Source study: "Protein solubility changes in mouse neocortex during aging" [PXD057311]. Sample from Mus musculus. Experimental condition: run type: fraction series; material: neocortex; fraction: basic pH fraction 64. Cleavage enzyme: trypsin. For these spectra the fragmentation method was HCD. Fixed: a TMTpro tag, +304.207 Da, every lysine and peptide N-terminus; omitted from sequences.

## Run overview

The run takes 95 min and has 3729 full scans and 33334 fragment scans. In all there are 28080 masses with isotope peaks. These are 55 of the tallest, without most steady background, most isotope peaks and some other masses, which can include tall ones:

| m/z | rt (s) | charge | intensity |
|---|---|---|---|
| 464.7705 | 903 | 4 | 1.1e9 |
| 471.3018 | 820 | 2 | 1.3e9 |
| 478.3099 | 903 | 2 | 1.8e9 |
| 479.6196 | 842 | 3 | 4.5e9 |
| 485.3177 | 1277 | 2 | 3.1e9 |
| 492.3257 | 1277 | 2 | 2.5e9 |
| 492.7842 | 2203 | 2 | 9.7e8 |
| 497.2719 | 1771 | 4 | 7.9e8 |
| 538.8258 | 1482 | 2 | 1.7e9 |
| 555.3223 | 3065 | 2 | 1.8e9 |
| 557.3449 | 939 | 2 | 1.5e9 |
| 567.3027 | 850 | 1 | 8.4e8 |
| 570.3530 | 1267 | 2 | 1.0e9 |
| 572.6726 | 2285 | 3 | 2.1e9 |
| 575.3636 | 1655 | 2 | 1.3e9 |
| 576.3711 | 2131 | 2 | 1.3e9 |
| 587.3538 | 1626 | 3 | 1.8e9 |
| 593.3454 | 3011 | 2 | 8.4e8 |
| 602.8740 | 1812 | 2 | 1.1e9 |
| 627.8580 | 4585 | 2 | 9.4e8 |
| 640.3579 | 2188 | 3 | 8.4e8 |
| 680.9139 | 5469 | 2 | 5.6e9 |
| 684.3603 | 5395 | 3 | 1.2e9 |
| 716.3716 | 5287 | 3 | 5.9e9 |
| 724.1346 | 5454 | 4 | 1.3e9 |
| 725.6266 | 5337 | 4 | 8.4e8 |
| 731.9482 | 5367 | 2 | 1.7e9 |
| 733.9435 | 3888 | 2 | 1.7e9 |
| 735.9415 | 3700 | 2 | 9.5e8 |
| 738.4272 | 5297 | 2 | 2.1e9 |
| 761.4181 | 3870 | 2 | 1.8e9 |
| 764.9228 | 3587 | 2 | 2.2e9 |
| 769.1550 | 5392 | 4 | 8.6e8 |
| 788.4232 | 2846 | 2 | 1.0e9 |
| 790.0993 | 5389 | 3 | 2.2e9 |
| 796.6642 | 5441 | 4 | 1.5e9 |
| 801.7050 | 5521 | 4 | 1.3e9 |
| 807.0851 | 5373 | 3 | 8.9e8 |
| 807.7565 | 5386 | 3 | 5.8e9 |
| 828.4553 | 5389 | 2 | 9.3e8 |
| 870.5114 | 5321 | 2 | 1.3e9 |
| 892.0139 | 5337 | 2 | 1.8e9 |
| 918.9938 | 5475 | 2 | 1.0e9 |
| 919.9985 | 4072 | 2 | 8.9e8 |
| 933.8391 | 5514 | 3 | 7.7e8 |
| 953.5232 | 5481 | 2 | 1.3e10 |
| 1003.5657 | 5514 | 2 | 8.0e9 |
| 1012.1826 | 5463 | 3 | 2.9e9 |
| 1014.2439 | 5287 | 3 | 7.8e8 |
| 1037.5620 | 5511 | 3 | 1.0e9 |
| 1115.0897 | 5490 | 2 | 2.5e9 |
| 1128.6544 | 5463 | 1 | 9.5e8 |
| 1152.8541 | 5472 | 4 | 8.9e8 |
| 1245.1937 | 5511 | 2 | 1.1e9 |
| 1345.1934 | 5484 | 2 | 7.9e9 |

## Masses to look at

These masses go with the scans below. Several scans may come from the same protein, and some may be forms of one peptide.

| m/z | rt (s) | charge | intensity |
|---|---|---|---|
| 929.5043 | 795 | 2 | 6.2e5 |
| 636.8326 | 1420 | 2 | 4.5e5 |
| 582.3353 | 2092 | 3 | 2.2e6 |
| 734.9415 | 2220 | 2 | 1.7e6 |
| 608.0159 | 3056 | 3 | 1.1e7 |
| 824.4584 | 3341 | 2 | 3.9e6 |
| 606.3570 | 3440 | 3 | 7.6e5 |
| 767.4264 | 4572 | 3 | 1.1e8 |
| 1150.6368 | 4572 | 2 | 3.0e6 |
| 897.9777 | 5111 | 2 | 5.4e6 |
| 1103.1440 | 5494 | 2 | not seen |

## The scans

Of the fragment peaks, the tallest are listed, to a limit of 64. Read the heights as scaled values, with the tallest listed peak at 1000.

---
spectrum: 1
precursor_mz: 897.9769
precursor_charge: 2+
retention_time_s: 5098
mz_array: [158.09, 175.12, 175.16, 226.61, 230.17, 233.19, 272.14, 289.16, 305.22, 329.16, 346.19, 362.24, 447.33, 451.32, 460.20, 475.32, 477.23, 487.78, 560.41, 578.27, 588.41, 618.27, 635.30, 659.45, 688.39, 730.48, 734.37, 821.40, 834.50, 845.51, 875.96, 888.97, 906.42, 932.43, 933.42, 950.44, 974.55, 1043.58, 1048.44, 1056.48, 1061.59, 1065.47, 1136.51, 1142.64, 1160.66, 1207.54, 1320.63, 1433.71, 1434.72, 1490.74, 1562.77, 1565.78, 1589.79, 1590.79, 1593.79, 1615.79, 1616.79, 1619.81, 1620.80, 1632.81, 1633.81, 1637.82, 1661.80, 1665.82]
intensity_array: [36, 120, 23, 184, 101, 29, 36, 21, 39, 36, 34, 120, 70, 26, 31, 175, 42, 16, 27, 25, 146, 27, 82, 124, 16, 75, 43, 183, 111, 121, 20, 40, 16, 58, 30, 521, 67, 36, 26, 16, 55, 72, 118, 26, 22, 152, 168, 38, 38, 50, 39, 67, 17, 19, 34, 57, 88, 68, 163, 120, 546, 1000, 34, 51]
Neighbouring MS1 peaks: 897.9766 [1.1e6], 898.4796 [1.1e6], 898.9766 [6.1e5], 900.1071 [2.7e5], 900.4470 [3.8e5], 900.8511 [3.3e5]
Annotation:
175.12,y1 +R
289.16,y2 +N
346.19,y3 +G
477.23,y4 +M
578.27,y5 +T
635.30,y6 +G
734.37,y7 +V
821.40,y8 +S
950.44,y9 +E
1065.47,y10 +D
1136.51,y11 +A
1207.54,y12 +A
1320.63,y13 +L
1433.71,y14 +I
362.24,b1 +G
475.32,b2 +I
588.41,b3 +L
659.45,b4 +A
730.48,b5 +A
845.51,b6 +D
974.55,b7 +E
1061.59,b8 +S
1160.66,b9 +V
158.09,y1-NH3
272.14,y2-NH3
329.16,y3-NH3
460.20,y4-NH3
618.27,y6-NH3
932.43,y9-H2O
933.42,y9-NH3
1048.44,y10-NH3
1043.58,b8-H2O
1142.64,b9-H2O
447.33,a2
560.41,a3
888.97,parent-H2O 2+
305.22,tag ion
1434.72,y14 M+1
Match: GILAADESVGTMGNR
Chance of being right: 0.99
Source protein: Fructose-bisphosphate aldolase B (Aldob, Q91Y97)

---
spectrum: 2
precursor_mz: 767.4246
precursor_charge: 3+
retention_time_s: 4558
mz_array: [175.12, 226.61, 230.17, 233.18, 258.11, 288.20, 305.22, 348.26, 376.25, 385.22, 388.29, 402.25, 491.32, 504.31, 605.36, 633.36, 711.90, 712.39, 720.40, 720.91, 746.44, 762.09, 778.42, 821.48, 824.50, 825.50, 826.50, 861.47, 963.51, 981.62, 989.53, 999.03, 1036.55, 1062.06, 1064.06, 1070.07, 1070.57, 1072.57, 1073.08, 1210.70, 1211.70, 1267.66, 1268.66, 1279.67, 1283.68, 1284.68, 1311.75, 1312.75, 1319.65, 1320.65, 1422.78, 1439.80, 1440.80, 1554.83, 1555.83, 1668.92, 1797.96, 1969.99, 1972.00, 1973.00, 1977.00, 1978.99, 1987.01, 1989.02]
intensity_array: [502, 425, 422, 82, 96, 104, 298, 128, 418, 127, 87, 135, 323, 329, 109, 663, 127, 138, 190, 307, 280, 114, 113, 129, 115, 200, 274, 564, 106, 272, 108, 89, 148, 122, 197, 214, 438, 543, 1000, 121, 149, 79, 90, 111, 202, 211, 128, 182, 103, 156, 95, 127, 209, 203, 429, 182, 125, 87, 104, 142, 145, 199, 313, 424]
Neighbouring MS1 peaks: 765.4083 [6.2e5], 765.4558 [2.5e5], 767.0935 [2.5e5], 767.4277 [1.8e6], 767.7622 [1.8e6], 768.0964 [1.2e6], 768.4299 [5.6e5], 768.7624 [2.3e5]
Annotation:
175.12,y1 +R
288.20,y2 +L
402.25,y3 +N
981.62,y5 +FK
491.32,y5 2+
1210.70,y7 +ND
1311.75,y8 +T
1439.80,y9 +Q
720.40,y9 2+
1554.83,y10 +D
376.25,b1 +A
504.31,b2 +Q
633.36,b3 +E
746.44,b4 +I
861.47,b5 +D
989.53,b6 +Q
1319.65,b9 +TND
385.22,y3-NH3
1422.78,y9-NH3
711.90,y9-NH3 2+
1072.57,b7-H2O
348.26,a1
605.36,a3
305.22,tag ion
712.39,y9-NH3 2+ M+1
720.91,y9 2+ M+1
1211.70,y7 M+1
1312.75,y8 M+1
1320.65,b9 M+1
1440.80,y9 M+1
Match: AQEIDQTNDFKNLR
Chance of being right: 0.99
Source protein: Isovaleryl-CoA dehydrogenase, mitochondrial (Ivd, Q9JHI5)

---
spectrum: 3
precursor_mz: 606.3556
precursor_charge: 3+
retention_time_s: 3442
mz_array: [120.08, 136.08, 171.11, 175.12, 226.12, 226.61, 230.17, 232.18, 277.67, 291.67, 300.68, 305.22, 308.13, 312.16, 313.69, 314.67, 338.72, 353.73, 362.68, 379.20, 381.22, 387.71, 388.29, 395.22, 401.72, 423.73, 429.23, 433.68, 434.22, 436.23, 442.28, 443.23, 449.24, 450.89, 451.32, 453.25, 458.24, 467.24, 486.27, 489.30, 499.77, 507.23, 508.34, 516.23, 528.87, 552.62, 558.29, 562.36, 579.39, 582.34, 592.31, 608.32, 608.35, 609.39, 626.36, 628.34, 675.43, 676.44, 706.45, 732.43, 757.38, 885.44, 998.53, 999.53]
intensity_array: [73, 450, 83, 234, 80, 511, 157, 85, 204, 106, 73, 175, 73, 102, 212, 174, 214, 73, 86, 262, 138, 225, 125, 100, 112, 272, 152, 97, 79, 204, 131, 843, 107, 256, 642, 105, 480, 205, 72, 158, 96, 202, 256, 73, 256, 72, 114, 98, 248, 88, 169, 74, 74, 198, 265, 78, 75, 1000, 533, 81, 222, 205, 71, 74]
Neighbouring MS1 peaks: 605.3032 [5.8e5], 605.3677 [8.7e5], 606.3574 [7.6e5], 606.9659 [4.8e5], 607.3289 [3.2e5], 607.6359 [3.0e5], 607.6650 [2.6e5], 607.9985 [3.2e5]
Annotation:
451.32,y1 +K
508.34,y2 +G
609.39,y3 +T
706.45,y4 +P
353.73,y4 2+
442.28,b1 +H
628.34,b3 +GE
314.67,b3 2+
757.38,b4 +E
379.20,b4 2+
885.44,b5 +Q
443.23,b5 2+
998.53,b6 +L
499.77,b6 2+
434.22,b5-H2O 2+
305.22,tag ion
999.53,b6 M+1
Match: HGEEQLIPTGK
Chance of being right: 0.99
Source protein: Glutamate rich 3 (Erich3, F6QRE9)

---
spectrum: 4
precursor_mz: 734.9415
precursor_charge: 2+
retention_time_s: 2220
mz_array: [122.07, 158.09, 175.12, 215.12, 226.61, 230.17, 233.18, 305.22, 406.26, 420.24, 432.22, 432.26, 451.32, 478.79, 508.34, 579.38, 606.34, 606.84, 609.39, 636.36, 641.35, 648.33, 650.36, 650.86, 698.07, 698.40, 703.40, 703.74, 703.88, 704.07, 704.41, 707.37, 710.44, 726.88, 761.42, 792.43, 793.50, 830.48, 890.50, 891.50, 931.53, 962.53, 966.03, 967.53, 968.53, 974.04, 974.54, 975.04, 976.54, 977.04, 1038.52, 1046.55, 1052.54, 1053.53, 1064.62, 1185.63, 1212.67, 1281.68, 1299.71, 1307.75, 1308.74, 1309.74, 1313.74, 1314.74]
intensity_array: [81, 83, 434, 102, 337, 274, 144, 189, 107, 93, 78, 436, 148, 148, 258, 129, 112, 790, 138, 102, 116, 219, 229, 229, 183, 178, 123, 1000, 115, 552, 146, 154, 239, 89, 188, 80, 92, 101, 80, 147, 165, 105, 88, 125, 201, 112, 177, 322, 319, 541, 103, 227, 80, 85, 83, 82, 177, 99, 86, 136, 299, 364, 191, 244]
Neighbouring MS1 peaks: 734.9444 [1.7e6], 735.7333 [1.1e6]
Annotation:
451.32,y1 +K
508.34,y2 +G
579.38,y3 +A
406.26,b1 +T
606.34,b3 +AE
890.50,b7
305.22,tag ion
Match: TAEAGGVAGK
Chance of being right: 0.90
Source protein: Poly [ADP-ribose] polymerase (Parp1, Q921K2)
Probably co-isolated: DNNLTTGK, 2+, precursor 735.93. Ions: y3 609.39, b3 648.33, y4 710.44, b4 761.42

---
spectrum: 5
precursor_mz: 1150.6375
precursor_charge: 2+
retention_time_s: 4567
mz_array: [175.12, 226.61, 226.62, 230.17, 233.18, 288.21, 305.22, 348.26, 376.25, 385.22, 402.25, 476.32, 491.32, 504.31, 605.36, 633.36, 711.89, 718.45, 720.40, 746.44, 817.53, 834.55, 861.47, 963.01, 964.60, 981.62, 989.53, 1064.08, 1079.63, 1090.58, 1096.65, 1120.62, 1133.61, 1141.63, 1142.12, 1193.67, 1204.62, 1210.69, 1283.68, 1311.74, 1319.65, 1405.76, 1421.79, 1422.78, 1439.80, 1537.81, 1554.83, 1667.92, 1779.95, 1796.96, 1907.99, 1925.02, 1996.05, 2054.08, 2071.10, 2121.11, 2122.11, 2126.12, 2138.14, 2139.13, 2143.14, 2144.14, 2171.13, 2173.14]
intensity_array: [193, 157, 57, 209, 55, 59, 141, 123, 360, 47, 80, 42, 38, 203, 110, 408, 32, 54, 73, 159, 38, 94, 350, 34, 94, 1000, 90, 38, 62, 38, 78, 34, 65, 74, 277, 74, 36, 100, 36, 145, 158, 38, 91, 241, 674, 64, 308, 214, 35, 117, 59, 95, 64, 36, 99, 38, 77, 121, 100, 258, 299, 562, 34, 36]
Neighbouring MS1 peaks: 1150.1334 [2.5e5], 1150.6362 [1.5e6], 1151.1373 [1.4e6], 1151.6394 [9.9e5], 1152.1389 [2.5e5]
The same neutral mass as scan 2, in a different charge state and at about the same time. Recurring here: scan 2's y2, y3, y5, y7, y8, y9, y9 2+ and y10.
Annotation:
175.12,y1 +R
288.21,y2 +L
402.25,y3 +N
834.55,y4 +K
981.62,y5 +F
1096.65,y6 +D
1210.69,y7 +N
1311.74,y8 +T
1439.80,y9 +Q
720.40,y9 2+
1554.83,y10 +D
1667.92,y11 +I
1796.96,y12 +E
1925.02,y13 +Q
963.01,y13 2+
376.25,b1 +A
504.31,b2 +Q
633.36,b3 +E
746.44,b4 +I
861.47,b5 +D
989.53,b6 +Q
1090.58,b7 +T
1204.62,b8 +N
1319.65,b9 +D
385.22,y3-NH3
817.53,y4-NH3
964.60,y5-NH3
1079.63,y6-NH3
1193.67,y7-NH3
1421.79,y9-H2O
1422.78,y9-NH3
711.89,y9-NH3 2+
1537.81,y10-NH3
1779.95,y12-NH3
1907.99,y13-NH3
1996.05,b12-NH3
348.26,a1
476.32,a2
605.36,a3
718.45,a4
1141.63,parent-H2O 2+
1142.12,parent-NH3 2+
305.22,tag ion
Match: AQEIDQTNDFKNLR
Chance of being right: 0.99
Source protein: Isovaleryl-CoA dehydrogenase, mitochondrial (Ivd, Q9JHI5)

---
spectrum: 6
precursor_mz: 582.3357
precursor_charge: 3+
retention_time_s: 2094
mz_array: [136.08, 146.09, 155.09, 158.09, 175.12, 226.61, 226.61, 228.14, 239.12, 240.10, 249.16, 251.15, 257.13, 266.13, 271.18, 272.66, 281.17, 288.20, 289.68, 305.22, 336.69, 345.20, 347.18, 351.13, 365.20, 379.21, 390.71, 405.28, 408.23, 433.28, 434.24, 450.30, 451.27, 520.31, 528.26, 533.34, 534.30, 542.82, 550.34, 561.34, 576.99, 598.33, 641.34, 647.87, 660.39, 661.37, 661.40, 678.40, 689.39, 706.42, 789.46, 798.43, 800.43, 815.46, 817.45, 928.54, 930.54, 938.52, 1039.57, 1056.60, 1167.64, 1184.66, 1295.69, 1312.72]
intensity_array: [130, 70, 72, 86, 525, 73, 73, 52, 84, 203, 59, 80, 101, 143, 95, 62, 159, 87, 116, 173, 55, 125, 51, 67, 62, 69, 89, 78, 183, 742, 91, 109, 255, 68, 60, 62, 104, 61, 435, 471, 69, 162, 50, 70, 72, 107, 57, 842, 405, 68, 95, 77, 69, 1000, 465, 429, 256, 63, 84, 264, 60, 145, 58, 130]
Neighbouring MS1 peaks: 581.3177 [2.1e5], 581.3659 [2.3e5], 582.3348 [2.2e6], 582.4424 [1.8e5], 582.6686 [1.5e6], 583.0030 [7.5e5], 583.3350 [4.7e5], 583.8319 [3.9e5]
Annotation:
175.12,y1 +R
288.20,y2 +I
451.27,y3 +Y
550.34,y4 +V
678.40,y5 +Q
815.46,y6 +H
408.23,y6 2+
928.54,y7 +L
1056.60,y8 +Q
1184.66,y9 +Q
1312.72,y10 +Q
433.28,b1 +Q
561.34,b2 +Q
689.39,b3 +Q
817.45,b4 +Q
930.54,b5 +L
534.30,b6 2+ +H
598.33,b7 2+ +Q
647.87,b8 2+ +V
158.09,y1-NH3
271.18,y2-NH3
434.24,y3-NH3
661.37,y5-NH3
798.43,y6-NH3
1039.57,y8-NH3
1167.64,y9-NH3
1295.69,y10-NH3
800.43,b4-NH3
405.28,a1
533.34,a2
661.40,a3
789.46,a4
228.14,internal QV
251.15,internal LH
257.13,internal QQ
266.13,internal HQ
365.20,internal HQV
379.21,internal QLH
528.26,internal HQVY
136.08,immonium Y
305.22,tag ion
Match: QQQQLHQVYIR
Chance of being right: 0.99
Source protein: TBC1 domain family member 30 (Tbc1d30, Q69ZT9)

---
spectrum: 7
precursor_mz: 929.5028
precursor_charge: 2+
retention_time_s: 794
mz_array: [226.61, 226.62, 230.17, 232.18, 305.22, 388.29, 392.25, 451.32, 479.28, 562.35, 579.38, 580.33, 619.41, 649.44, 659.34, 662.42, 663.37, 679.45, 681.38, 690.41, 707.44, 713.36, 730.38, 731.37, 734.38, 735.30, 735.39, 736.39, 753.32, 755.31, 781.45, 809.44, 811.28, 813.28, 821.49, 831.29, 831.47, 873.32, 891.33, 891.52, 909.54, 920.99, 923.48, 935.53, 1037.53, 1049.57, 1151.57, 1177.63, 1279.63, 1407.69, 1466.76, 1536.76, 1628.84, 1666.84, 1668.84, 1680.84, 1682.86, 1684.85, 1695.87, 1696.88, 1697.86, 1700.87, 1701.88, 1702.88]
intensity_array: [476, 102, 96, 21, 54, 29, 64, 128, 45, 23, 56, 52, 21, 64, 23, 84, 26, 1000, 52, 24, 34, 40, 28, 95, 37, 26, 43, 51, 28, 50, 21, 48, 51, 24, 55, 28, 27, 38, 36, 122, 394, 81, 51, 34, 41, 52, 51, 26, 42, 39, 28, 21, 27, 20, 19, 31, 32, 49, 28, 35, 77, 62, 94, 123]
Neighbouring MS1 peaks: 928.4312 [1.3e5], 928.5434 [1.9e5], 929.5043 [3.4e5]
Annotation:
451.32,y1 +K
579.38,y2 +Q
707.44,y3 +Q
821.49,y4 +N
935.53,y5 +N
1049.57,y6 +N
1177.63,y7 +Q
1466.76,y10 +STT
392.25,b1 +S
479.28,b2 +S
580.33,b3 +T
681.38,b4 +T
809.44,b5 +Q
923.48,b6 +N
1037.53,b7 +N
1151.57,b8 +N
1279.63,b9 +Q
1407.69,b10 +Q
562.35,y2-NH3
690.41,y3-NH3
663.37,b4-H2O
781.45,a5
920.99,parent-NH3 2+
305.22,tag ion
Match: SSTTQNNNQQK
Chance of being right: 0.99
Source protein: CCR4-NOT transcription complex subunit 2 (Cnot2, Q8C5L3)

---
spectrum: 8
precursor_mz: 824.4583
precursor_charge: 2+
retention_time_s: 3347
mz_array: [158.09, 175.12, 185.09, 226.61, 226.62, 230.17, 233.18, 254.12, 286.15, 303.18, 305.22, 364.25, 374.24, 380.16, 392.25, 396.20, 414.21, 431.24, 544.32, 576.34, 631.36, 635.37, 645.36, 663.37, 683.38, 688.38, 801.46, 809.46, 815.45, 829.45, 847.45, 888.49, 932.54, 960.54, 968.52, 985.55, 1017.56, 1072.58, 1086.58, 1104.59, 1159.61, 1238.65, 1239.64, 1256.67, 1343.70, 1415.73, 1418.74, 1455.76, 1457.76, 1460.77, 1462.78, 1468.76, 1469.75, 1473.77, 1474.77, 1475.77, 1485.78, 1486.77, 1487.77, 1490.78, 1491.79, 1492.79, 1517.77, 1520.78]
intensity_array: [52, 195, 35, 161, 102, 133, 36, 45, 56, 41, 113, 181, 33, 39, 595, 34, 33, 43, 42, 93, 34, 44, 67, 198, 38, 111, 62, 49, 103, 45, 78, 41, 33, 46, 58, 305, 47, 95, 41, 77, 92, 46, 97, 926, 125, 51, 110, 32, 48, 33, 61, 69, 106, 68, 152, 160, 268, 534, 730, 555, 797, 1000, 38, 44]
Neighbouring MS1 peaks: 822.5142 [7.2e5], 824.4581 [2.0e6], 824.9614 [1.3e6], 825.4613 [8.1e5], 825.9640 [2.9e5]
Annotation:
175.12,y1 +R
303.18,y2 +Q
431.24,y3 +Q
544.32,y4 +L
631.36,y5 +S
688.38,y6 +G
801.46,y7 +L
888.49,y8 +S
985.55,y9 +P
1072.58,y10 +S
1159.61,y11 +S
1256.67,y12 +P
392.25,b1 +S
576.34,b3 +PS
663.37,b4 +S
847.45,b6 +PS
960.54,b7 +L
1017.56,b8 +G
1104.59,b9 +S
158.09,y1-NH3
286.15,y2-NH3
414.21,y3-NH3
968.52,y9-NH3
1238.65,y12-H2O
1239.64,y12-NH3
645.36,b4-H2O
829.45,b6-H2O
1086.58,b9-H2O
364.25,a1
635.37,a4
932.54,a7
815.45,parent-H2O 2+
185.09,internal PS
305.22,tag ion
Match: SPSSPSLGSLQQR
Chance of being right: 0.99
Source protein: CAP-Gly domain-containing linker protein 3 (Clip3, B9EHT4)

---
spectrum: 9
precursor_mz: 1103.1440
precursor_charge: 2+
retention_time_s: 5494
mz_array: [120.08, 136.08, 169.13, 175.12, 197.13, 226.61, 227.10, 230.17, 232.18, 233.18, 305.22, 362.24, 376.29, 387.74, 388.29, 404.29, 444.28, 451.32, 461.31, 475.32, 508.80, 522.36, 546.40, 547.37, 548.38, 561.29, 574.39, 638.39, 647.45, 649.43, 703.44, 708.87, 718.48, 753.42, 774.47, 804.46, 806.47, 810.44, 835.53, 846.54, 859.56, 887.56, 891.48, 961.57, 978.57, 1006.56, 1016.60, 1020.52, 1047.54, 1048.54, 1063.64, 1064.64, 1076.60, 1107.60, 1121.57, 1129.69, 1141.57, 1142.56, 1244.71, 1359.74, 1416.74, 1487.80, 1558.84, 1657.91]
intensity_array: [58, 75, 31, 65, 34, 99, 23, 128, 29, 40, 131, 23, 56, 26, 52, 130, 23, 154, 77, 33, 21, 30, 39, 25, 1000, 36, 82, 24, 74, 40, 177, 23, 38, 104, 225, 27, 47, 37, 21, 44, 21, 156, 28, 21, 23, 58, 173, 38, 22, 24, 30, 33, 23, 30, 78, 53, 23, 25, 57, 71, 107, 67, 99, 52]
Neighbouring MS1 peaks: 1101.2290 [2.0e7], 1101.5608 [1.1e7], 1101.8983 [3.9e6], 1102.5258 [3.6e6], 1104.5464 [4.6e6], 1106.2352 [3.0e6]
Annotation:
451.32,y1 +K
548.38,y2 +P
647.45,y3 +V
718.48,y4 +A
846.54,y6 +GA
961.57,y7 +D
1076.60,y8 +D
404.29,b1 +V
461.31,b2 +G
574.39,b3 +L
703.44,b4 +E
774.47,b5 +A
887.56,b6 +I
1016.60,b7 +E
1129.69,b8 +L
1244.71,b9 +D
1359.74,b10 +D
1487.80,b12 +GA
1558.84,b13 +A
1657.91,b14 +V
376.29,a1
546.40,a3
859.56,a6
169.13,internal VP-CO
197.13,internal VP
305.22,tag ion
Match: VGLEAIELDDGAAVPK
Chance of being right: 0.99
Source protein: Synaptic vesicle 2-related protein (Svop, Q8BFT9)

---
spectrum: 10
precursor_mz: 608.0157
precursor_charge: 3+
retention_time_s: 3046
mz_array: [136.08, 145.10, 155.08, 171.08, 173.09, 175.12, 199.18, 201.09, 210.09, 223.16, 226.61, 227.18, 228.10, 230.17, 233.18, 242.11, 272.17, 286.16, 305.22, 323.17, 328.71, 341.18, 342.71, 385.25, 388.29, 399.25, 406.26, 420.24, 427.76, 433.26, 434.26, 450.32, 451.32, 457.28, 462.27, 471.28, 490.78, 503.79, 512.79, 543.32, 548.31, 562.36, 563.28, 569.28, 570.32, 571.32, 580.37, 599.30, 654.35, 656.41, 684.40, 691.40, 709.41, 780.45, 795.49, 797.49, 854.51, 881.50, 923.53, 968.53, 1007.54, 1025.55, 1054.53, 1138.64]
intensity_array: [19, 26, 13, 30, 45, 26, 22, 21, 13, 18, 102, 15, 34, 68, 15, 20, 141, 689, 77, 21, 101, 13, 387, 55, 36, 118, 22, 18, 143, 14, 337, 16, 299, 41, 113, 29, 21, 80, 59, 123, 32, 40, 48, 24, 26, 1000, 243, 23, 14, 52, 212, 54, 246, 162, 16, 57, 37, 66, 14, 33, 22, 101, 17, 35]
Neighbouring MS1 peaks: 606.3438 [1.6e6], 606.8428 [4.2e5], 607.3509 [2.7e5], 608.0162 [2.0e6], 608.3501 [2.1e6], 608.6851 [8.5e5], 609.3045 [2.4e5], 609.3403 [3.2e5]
Annotation:
451.32,y1 +K
580.37,y2 +E
709.41,y3 +E
780.45,y4 +A
881.50,y5 +T
968.53,y6 +S
1025.55,y7 +G
1138.64,y8 +L
434.26,b1 +E
571.32,b2 +H
286.16,b2 2+
684.40,b3 +L
342.71,b3 2+
797.49,b4 +L
399.25,b4 2+
854.51,b5 +G
427.76,b5 2+
471.28,b6 2+ +S
562.36,y2-H2O
691.40,y3-H2O
1007.54,y7-H2O
923.53,b6-H2O
462.27,b6-H2O 2+
512.79,b7-H2O 2+
548.31,b8-H2O 2+
406.26,a1
543.32,a2
656.41,a3
145.10,internal TA-CO
155.08,internal TA-H2O
173.09,internal TA
199.18,internal LL-CO
201.09,internal AE
227.18,internal LL
305.22,tag ion
Match: EHLLGSTAEEK
Chance of being right: 0.99
Source protein: Eukaryotic translation elongation factor 1 epsilon-1 (Eef1e1, Q9D1M4)

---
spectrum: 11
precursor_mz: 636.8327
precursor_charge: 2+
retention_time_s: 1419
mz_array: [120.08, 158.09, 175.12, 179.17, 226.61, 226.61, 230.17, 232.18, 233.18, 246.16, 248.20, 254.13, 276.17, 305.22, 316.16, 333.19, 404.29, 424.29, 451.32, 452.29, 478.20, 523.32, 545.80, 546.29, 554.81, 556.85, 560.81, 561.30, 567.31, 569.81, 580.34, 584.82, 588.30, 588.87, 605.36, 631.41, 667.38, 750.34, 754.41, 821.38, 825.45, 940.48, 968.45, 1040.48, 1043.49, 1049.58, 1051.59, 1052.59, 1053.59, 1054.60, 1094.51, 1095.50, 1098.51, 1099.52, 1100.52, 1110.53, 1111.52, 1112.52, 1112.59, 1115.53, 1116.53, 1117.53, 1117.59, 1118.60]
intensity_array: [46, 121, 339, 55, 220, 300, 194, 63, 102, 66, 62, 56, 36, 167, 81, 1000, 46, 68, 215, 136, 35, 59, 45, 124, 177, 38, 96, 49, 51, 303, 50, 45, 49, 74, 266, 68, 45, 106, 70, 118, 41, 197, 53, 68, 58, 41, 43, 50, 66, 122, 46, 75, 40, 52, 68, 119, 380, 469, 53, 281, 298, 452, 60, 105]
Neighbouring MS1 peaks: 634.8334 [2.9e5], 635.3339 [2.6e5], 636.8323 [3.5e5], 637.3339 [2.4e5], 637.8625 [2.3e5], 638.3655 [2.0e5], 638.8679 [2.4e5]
Annotation:
175.12,y1 +R
276.17,y2 +T
333.19,y3 +G
750.34,y8
821.38,y9 +A
452.29,b1 +F
523.32,b2 +A
580.34,b3 +G
667.38,b4 +S
754.41,b5 +S
825.45,b6 +A
940.48,b7 +D
158.09,y1-NH3
316.16,y3-NH3
424.29,a1
120.08,immonium F
305.22,tag ion
Match: FAGSSADGTR
Chance of being right: 0.99
Source protein: Proton-associated sugar transporter A (Slc45a1, Q8BIV7)

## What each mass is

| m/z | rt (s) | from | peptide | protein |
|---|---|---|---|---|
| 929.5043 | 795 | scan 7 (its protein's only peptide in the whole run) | SSTTQNNNQQK | Cnot2 (rests on one peptide) |
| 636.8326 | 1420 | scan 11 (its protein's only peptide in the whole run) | FAGSSADGTR | Slc45a1 (rests on one peptide) |
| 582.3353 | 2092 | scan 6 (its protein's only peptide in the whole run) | QQQQLHQVYIR | Tbc1d30 (rests on one peptide) |
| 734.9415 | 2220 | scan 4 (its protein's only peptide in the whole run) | TAEAGGVAGK | Parp1 (rests on one peptide) |
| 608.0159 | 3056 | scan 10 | EHLLGSTAEEK | Eef1e1 |
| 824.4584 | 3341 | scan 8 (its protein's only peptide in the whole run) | SPSSPSLGSLQQR | Clip3 (rests on one peptide) |
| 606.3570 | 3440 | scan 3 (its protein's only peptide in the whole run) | HGEEQLIPTGK | Erich3 (rests on one peptide) |
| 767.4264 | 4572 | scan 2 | AQEIDQTNDFKNLR | Ivd |
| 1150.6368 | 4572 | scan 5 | AQEIDQTNDFKNLR | Ivd |
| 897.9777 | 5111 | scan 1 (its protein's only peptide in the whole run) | GILAADESVGTMGNR | Aldob (rests on one peptide) |
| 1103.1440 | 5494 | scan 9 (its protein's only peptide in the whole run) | VGLEAIELDDGAAVPK | Svop (rests on one peptide) |